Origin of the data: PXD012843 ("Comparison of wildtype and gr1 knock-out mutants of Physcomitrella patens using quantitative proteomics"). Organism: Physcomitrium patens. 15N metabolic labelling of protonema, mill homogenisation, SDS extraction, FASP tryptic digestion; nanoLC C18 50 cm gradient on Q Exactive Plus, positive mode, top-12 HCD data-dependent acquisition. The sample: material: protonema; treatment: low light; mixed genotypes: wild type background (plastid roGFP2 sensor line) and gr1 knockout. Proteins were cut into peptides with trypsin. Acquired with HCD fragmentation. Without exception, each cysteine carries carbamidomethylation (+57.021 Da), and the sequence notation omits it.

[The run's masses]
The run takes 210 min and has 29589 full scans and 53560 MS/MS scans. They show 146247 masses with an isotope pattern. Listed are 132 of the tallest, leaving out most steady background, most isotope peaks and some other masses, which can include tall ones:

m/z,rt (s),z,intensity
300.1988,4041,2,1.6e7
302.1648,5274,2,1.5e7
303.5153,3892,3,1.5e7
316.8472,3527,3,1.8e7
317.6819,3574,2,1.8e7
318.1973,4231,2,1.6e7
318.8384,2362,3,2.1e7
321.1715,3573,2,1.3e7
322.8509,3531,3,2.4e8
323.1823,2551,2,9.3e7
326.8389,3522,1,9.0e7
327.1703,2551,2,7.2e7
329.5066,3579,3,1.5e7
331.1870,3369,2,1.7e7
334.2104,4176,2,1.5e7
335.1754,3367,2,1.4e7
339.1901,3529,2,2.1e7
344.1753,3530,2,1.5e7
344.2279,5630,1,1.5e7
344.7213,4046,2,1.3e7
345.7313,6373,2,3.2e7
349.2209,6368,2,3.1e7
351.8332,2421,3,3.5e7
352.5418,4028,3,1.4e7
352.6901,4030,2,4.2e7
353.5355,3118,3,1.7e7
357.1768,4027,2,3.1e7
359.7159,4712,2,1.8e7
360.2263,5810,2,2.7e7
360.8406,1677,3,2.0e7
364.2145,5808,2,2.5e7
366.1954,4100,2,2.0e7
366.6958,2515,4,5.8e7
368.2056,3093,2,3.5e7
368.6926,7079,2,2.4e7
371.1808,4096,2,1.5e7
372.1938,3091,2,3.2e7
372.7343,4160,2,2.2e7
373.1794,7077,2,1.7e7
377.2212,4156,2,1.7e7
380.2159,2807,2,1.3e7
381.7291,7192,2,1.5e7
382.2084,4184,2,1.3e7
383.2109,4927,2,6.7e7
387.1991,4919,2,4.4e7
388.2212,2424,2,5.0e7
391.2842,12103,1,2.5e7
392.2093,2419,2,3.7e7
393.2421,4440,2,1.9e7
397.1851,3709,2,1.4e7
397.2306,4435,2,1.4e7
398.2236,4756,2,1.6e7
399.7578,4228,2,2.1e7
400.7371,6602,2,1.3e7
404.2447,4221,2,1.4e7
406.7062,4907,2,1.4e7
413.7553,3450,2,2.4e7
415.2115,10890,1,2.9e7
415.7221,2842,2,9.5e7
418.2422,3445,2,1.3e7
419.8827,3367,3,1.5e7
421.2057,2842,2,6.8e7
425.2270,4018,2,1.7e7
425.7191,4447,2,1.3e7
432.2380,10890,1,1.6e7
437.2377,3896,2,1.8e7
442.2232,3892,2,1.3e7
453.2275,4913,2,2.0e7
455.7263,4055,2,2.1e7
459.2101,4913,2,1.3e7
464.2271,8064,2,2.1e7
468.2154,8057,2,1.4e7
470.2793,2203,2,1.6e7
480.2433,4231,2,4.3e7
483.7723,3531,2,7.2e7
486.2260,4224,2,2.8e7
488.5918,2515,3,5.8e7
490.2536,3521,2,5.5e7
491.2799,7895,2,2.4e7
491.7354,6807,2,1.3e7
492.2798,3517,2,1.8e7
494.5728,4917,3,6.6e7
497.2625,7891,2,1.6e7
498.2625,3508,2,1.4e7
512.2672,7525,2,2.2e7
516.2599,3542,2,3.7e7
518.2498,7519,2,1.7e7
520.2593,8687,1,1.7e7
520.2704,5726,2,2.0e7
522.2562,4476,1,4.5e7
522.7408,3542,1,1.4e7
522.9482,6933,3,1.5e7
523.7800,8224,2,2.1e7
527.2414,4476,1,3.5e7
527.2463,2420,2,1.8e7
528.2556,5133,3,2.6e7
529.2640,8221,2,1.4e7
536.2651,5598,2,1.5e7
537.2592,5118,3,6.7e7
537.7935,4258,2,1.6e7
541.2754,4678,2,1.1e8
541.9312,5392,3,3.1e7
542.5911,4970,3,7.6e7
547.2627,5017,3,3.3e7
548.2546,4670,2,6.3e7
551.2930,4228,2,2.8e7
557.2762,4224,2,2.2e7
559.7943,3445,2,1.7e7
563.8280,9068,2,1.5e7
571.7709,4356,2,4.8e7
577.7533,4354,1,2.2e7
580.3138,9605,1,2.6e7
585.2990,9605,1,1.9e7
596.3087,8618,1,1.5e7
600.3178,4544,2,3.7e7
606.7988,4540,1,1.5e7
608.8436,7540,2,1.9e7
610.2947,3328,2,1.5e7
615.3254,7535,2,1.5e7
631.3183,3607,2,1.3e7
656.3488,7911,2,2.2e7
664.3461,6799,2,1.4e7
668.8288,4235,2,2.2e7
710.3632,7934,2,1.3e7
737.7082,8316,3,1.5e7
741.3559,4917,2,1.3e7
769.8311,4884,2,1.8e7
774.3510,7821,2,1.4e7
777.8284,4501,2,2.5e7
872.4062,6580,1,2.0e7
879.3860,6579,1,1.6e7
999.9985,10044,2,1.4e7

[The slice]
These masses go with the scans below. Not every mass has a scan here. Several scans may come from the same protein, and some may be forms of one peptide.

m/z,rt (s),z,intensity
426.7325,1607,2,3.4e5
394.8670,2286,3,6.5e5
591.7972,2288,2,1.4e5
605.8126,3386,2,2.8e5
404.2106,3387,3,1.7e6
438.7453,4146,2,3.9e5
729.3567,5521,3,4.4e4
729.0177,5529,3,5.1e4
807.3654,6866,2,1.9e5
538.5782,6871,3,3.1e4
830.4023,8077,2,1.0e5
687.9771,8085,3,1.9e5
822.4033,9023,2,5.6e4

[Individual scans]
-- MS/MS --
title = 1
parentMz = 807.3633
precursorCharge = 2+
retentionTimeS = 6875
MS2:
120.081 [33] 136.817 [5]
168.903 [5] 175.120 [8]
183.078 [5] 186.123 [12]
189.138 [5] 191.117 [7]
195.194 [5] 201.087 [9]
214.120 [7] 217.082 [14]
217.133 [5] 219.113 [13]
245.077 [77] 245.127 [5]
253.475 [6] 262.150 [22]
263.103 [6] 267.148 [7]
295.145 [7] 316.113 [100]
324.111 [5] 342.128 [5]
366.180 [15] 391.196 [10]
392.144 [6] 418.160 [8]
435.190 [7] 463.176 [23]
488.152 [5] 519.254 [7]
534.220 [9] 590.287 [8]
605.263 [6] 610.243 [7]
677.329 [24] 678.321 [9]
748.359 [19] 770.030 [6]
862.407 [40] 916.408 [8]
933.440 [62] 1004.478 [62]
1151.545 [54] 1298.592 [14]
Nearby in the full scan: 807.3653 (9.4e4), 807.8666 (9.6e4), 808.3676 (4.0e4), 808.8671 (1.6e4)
Explained peaks:
  175.120 y1 +R
  262.150 y2 +S
  391.196 y3 +E
  519.254 y4 +Q
  590.287 y5 +A
  677.329 y6 +S
  748.359 y7 +A
  862.407 y8 +N
  933.440 y9 +A
  1004.478 y10 +A
  1151.545 y11 +F
  1298.592 y12 +F
  245.077 b2 +DE
  316.113 b3 +A
  463.176 b4 +F
  610.243 b5 +F
  245.127 y2-NH3
  916.408 y9-NH3
  217.082 a2
  435.190 a4
  183.078 internal EA-H2O
  191.117 internal AF-CO
  201.087 internal EA
  219.113 internal AF
  267.148 internal FF-CO
  295.145 internal FF
  366.180 internal AFF
  120.081 Imm-F
Candidate: DEAFFAANASAQESR
How sure: 99%
Protein: a variant or close relative of 5-methyltetrahydropteroyltriglutamate--homocysteine S-methyltransferase (LOC112274142, A9RT52)

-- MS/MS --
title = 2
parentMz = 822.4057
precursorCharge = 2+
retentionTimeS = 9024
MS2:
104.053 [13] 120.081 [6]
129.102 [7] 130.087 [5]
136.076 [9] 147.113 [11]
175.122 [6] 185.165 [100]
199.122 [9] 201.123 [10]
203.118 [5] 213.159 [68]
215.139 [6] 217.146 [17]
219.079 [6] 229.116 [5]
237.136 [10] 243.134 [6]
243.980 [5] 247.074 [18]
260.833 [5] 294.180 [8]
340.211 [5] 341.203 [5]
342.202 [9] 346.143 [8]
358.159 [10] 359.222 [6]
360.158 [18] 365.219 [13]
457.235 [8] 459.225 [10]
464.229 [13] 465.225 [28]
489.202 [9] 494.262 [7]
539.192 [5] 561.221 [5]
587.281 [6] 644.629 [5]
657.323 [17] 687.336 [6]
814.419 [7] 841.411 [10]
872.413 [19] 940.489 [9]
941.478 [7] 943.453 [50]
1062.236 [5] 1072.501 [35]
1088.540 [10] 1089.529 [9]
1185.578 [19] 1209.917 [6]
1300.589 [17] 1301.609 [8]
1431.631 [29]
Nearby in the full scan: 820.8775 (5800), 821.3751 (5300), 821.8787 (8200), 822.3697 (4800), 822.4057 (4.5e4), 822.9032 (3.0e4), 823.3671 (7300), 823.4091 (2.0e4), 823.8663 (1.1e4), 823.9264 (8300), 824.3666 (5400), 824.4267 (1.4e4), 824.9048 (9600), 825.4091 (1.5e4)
Explained peaks:
  147.113 y1 +K
  294.180 y2 +F
  365.219 y3 +A
  494.262 y4 +E
  657.323 y5 +Y
  872.413 y7 +SQ
  943.453 y8 +A
  1072.501 y9 +E
  1185.578 y10 +L
  1300.589 y11 +D
  1431.631 y12 +M
  213.159 b2 +LV
  459.225 b4 +MD
  129.102 y1-H2O
  130.087 y1-NH3
  841.411 b8-H2O
  185.165 a2
  201.123 internal DL-CO
  215.139 internal LE-CO
  219.079 internal MD-CO
  229.116 internal DL
  243.134 internal LE
  247.074 internal MD
  346.143 internal VMD
  358.159 internal DLE
  360.158 internal MDL
  489.202 internal MDLE
  104.053 Imm-M
  120.081 Imm-F
  136.076 Imm-Y
Candidate: LVMDLEASQYEAFK
How sure: 95%
Protein: a variant or close relative of 5-methyltetrahydropteroyltriglutamate--homocysteine S-methyltransferase (LOC112274142, A9RT52)

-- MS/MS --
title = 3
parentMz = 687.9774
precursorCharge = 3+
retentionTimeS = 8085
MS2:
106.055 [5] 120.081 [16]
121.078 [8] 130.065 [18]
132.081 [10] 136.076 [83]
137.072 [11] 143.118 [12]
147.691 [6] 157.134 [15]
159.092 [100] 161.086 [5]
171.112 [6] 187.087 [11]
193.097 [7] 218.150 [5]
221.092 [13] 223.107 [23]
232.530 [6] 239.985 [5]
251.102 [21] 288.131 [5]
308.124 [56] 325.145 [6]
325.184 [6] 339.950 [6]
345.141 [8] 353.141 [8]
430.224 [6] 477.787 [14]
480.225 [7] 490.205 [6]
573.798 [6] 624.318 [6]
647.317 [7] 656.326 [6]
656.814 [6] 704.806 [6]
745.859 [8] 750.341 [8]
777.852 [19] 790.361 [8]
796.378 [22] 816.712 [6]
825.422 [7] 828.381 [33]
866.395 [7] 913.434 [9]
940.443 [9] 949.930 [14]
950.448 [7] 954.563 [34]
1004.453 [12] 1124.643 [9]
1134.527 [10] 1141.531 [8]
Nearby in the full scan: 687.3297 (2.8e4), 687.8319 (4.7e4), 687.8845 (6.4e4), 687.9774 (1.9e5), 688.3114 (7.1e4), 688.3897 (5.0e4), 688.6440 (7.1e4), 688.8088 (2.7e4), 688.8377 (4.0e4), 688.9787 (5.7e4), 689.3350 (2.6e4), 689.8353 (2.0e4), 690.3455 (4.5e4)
Explained peaks:
  480.225 y4
  790.361 y6 +YF
  1004.453 y8 +DV
  1141.531 y9 +H
  777.852 y14^2
  828.381 y15^2 +T
  949.930 y17^2 +GW
  221.092 b2 +YG
  647.317 y11-H2O^2
  745.859 y14-CH4SO^2
  796.378 y15-CH4SO^2
  490.205 b4-H2O
  193.097 a2
  143.118 internal IG-CO
  171.112 internal IG
  345.141 internal TGGE
  120.081 Imm-F
  136.076 Imm-Y
  159.092 Imm-W
Candidate: YGWTGGEIGHDVYFSM[Oxidation]AR
How sure: 90%
Protein: a variant or close relative of 5-methyltetrahydropteroyltriglutamate--homocysteine S-methyltransferase (LOC112274142, A9RT52)

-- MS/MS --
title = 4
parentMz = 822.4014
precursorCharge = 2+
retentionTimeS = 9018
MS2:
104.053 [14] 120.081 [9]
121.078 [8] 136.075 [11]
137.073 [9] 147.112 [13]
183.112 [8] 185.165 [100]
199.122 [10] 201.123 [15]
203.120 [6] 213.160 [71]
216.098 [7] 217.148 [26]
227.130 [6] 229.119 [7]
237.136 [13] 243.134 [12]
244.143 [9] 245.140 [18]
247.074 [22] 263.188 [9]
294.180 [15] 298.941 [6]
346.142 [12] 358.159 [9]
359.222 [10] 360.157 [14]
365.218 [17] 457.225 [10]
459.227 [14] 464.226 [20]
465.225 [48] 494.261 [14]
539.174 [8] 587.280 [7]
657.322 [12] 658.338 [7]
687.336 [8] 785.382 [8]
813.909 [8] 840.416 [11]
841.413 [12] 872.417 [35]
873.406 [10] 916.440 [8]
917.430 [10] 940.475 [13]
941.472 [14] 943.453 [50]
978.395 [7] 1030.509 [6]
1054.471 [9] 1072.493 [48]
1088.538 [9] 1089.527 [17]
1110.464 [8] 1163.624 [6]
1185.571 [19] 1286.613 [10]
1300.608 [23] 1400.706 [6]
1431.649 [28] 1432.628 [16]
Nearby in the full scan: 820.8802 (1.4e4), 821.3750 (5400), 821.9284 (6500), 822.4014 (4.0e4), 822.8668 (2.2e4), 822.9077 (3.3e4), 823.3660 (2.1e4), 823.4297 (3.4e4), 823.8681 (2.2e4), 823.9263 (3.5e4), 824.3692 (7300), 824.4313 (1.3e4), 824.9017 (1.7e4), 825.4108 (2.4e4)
Same precursor as scan 2 and at about the same time. The peaks in common include that scan's y4, y5, y7, y8, y9, y10, y11 and y12.
Explained peaks:
  147.112 y1 +K
  294.180 y2 +F
  365.218 y3 +A
  494.261 y4 +E
  657.322 y5 +Y
  785.382 y6 +Q
  872.417 y7 +S
  943.453 y8 +A
  1072.493 y9 +E
  1185.571 y10 +L
  1300.608 y11 +D
  1431.649 y12 +M
  213.160 b2 +LV
  459.227 b4 +MD
  1054.471 y9-H2O
  841.413 b8-H2O
  185.165 a2
  201.123 internal DL-CO
  216.098 internal SQ
  229.119 internal DL
  243.134 internal LE
  247.074 internal MD
  346.142 internal VMD
  358.159 internal DLE
  360.157 internal MDL
  104.053 Imm-M
  120.081 Imm-F
  136.075 Imm-Y
Candidate: LVMDLEASQYEAFK
How sure: 95%
Alternatives: LVMDLESAQYEAFK - 5%
Protein: a variant or close relative of 5-methyltetrahydropteroyltriglutamate--homocysteine S-methyltransferase (LOC112274142, A9RT52)

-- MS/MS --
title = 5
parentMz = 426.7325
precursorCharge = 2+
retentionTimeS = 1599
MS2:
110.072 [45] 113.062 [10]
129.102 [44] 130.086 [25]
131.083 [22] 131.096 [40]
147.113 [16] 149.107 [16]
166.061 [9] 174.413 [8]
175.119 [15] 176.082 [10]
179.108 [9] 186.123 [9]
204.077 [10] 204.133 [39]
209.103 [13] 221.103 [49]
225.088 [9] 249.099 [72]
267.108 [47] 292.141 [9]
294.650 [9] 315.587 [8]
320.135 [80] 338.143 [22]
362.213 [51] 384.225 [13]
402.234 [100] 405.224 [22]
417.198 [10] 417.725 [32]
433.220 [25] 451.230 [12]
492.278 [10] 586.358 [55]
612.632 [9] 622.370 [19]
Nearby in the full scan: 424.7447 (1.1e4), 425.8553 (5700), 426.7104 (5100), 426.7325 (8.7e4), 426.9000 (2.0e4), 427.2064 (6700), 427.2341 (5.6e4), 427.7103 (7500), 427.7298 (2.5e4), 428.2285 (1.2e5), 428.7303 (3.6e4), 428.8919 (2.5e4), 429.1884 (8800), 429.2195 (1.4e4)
Explained peaks:
  147.113 y1 +K
  204.133 y2 +G
  402.234 y4 +PT
  586.358 y6 +AL
  362.213 y7^2 +H
  267.108 b2 +EH
  338.143 b3 +A
  451.230 b4 +L
  129.102 y1-H2O
  130.086 y1-NH3
  186.123 y2-H2O
  384.225 y4-H2O
  249.099 b2-H2O
  320.135 b3-H2O
  433.220 b4-H2O
  417.725 precursor-H2O^2
  209.103 internal HA
  110.072 Imm-H
Candidate: EHALPTGK
How sure: 99%
Protein: a variant or close relative of 5-methyltetrahydropteroyltriglutamate--homocysteine S-methyltransferase (LOC112274142, A9RT52)

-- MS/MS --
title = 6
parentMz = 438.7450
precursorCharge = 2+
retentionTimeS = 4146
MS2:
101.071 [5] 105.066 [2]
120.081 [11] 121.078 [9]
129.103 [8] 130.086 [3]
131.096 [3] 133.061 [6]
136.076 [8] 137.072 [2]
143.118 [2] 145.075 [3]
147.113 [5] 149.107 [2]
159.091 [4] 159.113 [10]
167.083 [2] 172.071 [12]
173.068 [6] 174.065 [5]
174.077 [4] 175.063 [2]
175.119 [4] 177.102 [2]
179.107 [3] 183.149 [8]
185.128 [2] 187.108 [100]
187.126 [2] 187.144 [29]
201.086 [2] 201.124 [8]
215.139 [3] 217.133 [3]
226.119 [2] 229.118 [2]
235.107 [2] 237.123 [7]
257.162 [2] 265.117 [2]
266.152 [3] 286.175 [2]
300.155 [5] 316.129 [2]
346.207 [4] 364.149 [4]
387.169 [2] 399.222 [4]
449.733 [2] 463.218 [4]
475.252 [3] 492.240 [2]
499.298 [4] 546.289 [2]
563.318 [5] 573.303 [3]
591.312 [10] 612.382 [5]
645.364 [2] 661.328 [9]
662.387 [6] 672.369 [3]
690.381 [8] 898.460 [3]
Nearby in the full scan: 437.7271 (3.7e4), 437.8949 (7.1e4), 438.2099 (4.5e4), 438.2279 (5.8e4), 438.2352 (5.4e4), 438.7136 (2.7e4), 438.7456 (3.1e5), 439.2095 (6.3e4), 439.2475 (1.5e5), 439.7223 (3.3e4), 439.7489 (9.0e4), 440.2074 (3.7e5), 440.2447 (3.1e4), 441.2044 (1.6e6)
Explained peaks:
  187.108 y2 +PA
  286.175 y3 +V
  492.240 b4
  591.312 b5 +V
  690.381 b6 +V
  573.303 b5-H2O
  672.369 b6-H2O
  563.318 a5
  662.387 a6
  300.155 internal AEV
  364.149 internal YAE
  399.222 internal AEVV
  463.218 internal YAEV
  136.076 Imm-Y
Candidate: KYAEVVPA
How sure: 35%
Protein: a variant or close relative of 5-methyltetrahydropteroyltriglutamate--homocysteine S-methyltransferase (LOC112274142, A9RT52), if the peptide is right

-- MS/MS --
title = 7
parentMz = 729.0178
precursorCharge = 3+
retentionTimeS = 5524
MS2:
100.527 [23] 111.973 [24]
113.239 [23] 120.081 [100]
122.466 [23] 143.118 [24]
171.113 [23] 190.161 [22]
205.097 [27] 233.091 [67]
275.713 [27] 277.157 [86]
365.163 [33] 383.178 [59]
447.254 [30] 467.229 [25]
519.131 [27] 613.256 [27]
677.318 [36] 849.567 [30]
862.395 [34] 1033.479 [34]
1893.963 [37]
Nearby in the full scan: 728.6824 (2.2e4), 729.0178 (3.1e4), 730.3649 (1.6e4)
Explained peaks:
  677.318 y6
  862.395 y8 +NA
  467.229 y9^2 +A
  171.113 b2 +AV
  1033.479 b10
  277.157 b6-H2O^2
  143.118 a2
  120.081 Imm-F
Candidate: AVSGQKDEAFFAANASAQESR isolated at M+1
How sure: 90%
Protein: a variant or close relative of 5-methyltetrahydropteroyltriglutamate--homocysteine S-methyltransferase (LOC112274142, A9RT52)

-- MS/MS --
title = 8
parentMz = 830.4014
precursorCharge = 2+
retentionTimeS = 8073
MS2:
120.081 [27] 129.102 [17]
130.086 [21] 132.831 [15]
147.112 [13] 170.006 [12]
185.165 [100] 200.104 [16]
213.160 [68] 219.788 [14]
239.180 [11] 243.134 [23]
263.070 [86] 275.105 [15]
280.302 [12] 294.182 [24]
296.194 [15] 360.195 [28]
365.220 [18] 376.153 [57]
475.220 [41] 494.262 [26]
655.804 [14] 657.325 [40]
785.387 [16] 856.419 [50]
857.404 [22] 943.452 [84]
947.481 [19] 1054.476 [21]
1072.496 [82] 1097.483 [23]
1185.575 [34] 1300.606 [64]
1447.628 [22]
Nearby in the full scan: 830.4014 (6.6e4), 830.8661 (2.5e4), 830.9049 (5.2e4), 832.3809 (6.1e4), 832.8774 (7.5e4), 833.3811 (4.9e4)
Explained peaks:
  147.112 y1 +K
  294.182 y2 +F
  365.220 y3 +A
  494.262 y4 +E
  657.325 y5 +Y
  785.387 y6 +Q
  856.419 y7 +A
  943.452 y8 +S
  1072.496 y9 +E
  1185.575 y10 +L
  1300.606 y11 +D
  1447.628 y12 +M[Oxidation]
  213.160 b2 +LV
  360.195 b3 +M[Oxidation]
  475.220 b4 +D
  129.102 y1-H2O
  130.086 y1-NH3
  1054.476 y9-H2O
  296.194 b3-CH4SO
  857.404 b8-H2O
  185.165 a2
  200.104 internal AQ
  243.134 internal LE
  263.070 internal M[Oxidation]D
  376.153 internal M[Oxidation]DL
  120.081 Imm-F
Candidate: LVM[Oxidation]DLESAQYEAFK
How sure: 98%
Protein: a variant or close relative of 5-methyltetrahydropteroyltriglutamate--homocysteine S-methyltransferase (LOC112274142, A9RT52)

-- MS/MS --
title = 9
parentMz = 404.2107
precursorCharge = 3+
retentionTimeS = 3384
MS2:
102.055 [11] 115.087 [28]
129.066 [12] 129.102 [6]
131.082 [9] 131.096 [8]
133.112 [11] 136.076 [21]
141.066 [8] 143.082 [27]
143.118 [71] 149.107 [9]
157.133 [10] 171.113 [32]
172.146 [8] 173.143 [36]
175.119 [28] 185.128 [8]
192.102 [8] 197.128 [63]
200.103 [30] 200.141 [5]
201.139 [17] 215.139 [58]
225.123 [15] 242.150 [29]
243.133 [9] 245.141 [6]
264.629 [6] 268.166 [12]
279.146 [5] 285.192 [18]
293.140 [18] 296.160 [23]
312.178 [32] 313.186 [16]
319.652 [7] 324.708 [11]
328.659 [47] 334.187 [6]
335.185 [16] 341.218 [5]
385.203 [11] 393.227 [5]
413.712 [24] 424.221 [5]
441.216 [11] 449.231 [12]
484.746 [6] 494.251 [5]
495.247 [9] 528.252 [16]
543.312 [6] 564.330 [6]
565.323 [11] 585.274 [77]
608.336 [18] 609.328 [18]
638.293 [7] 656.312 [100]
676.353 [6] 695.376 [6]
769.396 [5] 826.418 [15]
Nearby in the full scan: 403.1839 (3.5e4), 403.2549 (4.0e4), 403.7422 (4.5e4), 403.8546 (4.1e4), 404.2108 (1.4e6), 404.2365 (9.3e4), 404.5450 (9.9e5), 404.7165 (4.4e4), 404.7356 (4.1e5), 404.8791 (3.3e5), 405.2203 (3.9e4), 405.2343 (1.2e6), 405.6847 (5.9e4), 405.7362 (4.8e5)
Explained peaks:
  175.119 y1 +R
  312.178 y2 +H
  441.216 y3 +E
  528.252 y4 +S
  264.629 y4^2
  585.274 y5 +G
  293.140 y5^2
  656.312 y6 +A
  328.659 y6^2
  769.396 y7 +L
  826.418 y8 +G
  413.712 y8^2
  449.231 y9^2 +A
  484.746 y10^2 +A
  243.133 b2 +EL
  385.203 b4 +AA
  638.293 y6-H2O
  319.652 y6-H2O^2
  225.123 b2-H2O
  296.160 b3-H2O
  424.221 b5-H2O
  608.336 b7-H2O
  102.055 a1
  215.139 a2
  115.087 internal AA-CO
  129.066 internal AG
  143.082 internal AA
  143.118 internal GL-CO
  157.133 internal LA-CO
  171.113 internal GL
  185.128 internal LA
  200.103 internal AAG
  242.150 internal AGL
  313.186 internal LAAG
Candidate: ELAAGLAGSEHR
How sure: 99%
Protein: a variant or close relative of 5-methyltetrahydropteroyltriglutamate--homocysteine S-methyltransferase (LOC112274142, A9RT52)

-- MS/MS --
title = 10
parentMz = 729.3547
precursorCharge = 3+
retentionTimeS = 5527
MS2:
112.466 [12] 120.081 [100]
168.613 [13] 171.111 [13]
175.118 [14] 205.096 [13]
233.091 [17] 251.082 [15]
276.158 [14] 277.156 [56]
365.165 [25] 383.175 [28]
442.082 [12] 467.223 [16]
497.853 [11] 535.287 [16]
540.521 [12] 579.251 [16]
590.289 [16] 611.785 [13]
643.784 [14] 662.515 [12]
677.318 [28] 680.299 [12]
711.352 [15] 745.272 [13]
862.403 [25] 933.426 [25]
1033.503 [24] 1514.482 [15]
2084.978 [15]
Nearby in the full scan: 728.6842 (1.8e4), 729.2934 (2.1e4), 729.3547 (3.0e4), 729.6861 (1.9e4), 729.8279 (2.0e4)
Explained peaks:
  175.118 y1 +R
  590.289 y5
  677.318 y6 +S
  862.403 y8 +NA
  933.426 y9 +A
  467.223 y9^2
  171.111 b2 +AV
  1033.503 b10
  277.156 b6-H2O^2
  120.081 Imm-F
Candidate: AVSGQKDEAFFAANASAQESR isolated at M+2
How sure: 90%
Protein: a variant or close relative of 5-methyltetrahydropteroyltriglutamate--homocysteine S-methyltransferase (LOC112274142, A9RT52)

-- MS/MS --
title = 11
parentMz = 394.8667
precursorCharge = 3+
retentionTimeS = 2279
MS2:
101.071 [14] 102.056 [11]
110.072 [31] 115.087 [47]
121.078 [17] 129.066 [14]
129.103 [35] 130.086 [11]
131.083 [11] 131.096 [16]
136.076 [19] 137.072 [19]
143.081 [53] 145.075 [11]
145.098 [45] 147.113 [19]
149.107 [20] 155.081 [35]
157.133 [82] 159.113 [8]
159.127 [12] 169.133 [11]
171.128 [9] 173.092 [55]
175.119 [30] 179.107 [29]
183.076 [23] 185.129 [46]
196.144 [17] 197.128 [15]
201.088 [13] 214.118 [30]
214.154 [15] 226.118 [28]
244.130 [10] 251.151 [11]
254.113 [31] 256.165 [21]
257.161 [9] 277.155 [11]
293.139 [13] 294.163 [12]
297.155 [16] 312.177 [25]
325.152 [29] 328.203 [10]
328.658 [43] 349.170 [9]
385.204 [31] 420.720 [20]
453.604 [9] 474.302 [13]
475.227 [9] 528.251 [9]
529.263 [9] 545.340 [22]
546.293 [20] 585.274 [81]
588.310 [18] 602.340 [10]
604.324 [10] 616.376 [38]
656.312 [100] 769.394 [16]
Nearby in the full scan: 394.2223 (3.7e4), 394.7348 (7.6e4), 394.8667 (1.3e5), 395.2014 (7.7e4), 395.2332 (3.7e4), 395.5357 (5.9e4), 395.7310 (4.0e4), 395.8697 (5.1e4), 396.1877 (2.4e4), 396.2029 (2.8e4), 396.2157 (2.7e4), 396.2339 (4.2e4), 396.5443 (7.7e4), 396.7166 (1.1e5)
Explained peaks:
  175.119 y1 +R
  312.177 y2 +H
  528.251 y4 +SE
  585.274 y5 +G
  293.139 y5^2
  656.312 y6 +A
  328.658 y6^2
  769.394 y7 +L
  385.204 y7^2
  420.720 y8^2 +A
  201.088 b2 +EA
  183.076 b2-H2O
  254.113 b3-H2O
  325.152 b4-H2O
  102.056 a1
  173.092 a2
  244.130 a3
  214.118 internal AAA
  256.165 internal AAL
  110.072 Imm-H
Candidate: EAAAALAGSEHR
How sure: 99%
Protein: a variant or close relative of 5-methyltetrahydropteroyltriglutamate--homocysteine S-methyltransferase (LOC112274142, A9RT52)

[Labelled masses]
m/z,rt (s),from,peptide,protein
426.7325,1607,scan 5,EHALPTGK,a variant or close relative of 5-methyltetrahydropteroyltriglutamate--homocysteine S-methyltransferase (A9RT52)
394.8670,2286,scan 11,EAAAALAGSEHR,a variant or close relative of 5-methyltetrahydropteroyltriglutamate--homocysteine S-methyltransferase (A9RT52)
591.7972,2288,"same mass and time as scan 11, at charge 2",EAAAALAGSEHR,a variant or close relative of 5-methyltetrahydropteroyltriglutamate--homocysteine S-methyltransferase (A9RT52)
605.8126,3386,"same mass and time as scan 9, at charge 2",ELAAGLAGSEHR,a variant or close relative of 5-methyltetrahydropteroyltriglutamate--homocysteine S-methyltransferase (A9RT52)
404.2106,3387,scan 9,ELAAGLAGSEHR,a variant or close relative of 5-methyltetrahydropteroyltriglutamate--homocysteine S-methyltransferase (A9RT52)
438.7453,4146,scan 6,KYAEVVPA (only a guess),"a variant or close relative of 5-methyltetrahydropteroyltriglutamate--homocysteine S-methyltransferase (A9RT52), if the peptide is right"
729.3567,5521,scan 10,AVSGQKDEAFFAANASAQESR isolated at M+2,a variant or close relative of 5-methyltetrahydropteroyltriglutamate--homocysteine S-methyltransferase (A9RT52)
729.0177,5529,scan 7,AVSGQKDEAFFAANASAQESR isolated at M+1,a variant or close relative of 5-methyltetrahydropteroyltriglutamate--homocysteine S-methyltransferase (A9RT52)
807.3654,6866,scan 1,DEAFFAANASAQESR,a variant or close relative of 5-methyltetrahydropteroyltriglutamate--homocysteine S-methyltransferase (A9RT52)
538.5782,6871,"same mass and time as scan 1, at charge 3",DEAFFAANASAQESR,a variant or close relative of 5-methyltetrahydropteroyltriglutamate--homocysteine S-methyltransferase (A9RT52)
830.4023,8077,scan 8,LVM[Oxidation]DLESAQYEAFK,a variant or close relative of 5-methyltetrahydropteroyltriglutamate--homocysteine S-methyltransferase (A9RT52)
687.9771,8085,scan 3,YGWTGGEIGHDVYFSM[Oxidation]AR,a variant or close relative of 5-methyltetrahydropteroyltriglutamate--homocysteine S-methyltransferase (A9RT52)
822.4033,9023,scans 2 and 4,LVMDLEASQYEAFK,a variant or close relative of 5-methyltetrahydropteroyltriglutamate--homocysteine S-methyltransferase (A9RT52)

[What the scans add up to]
- Scans 1, 2, 3, 4, 5, 7, 8, 9, 10 and 11: 8 peptides of 5-methyltetrahydropteroyltriglutamate--homocysteine S-methyltransferase (LOC112274142, A9RT52) or of its close relatives. Scan 6 may belong here too.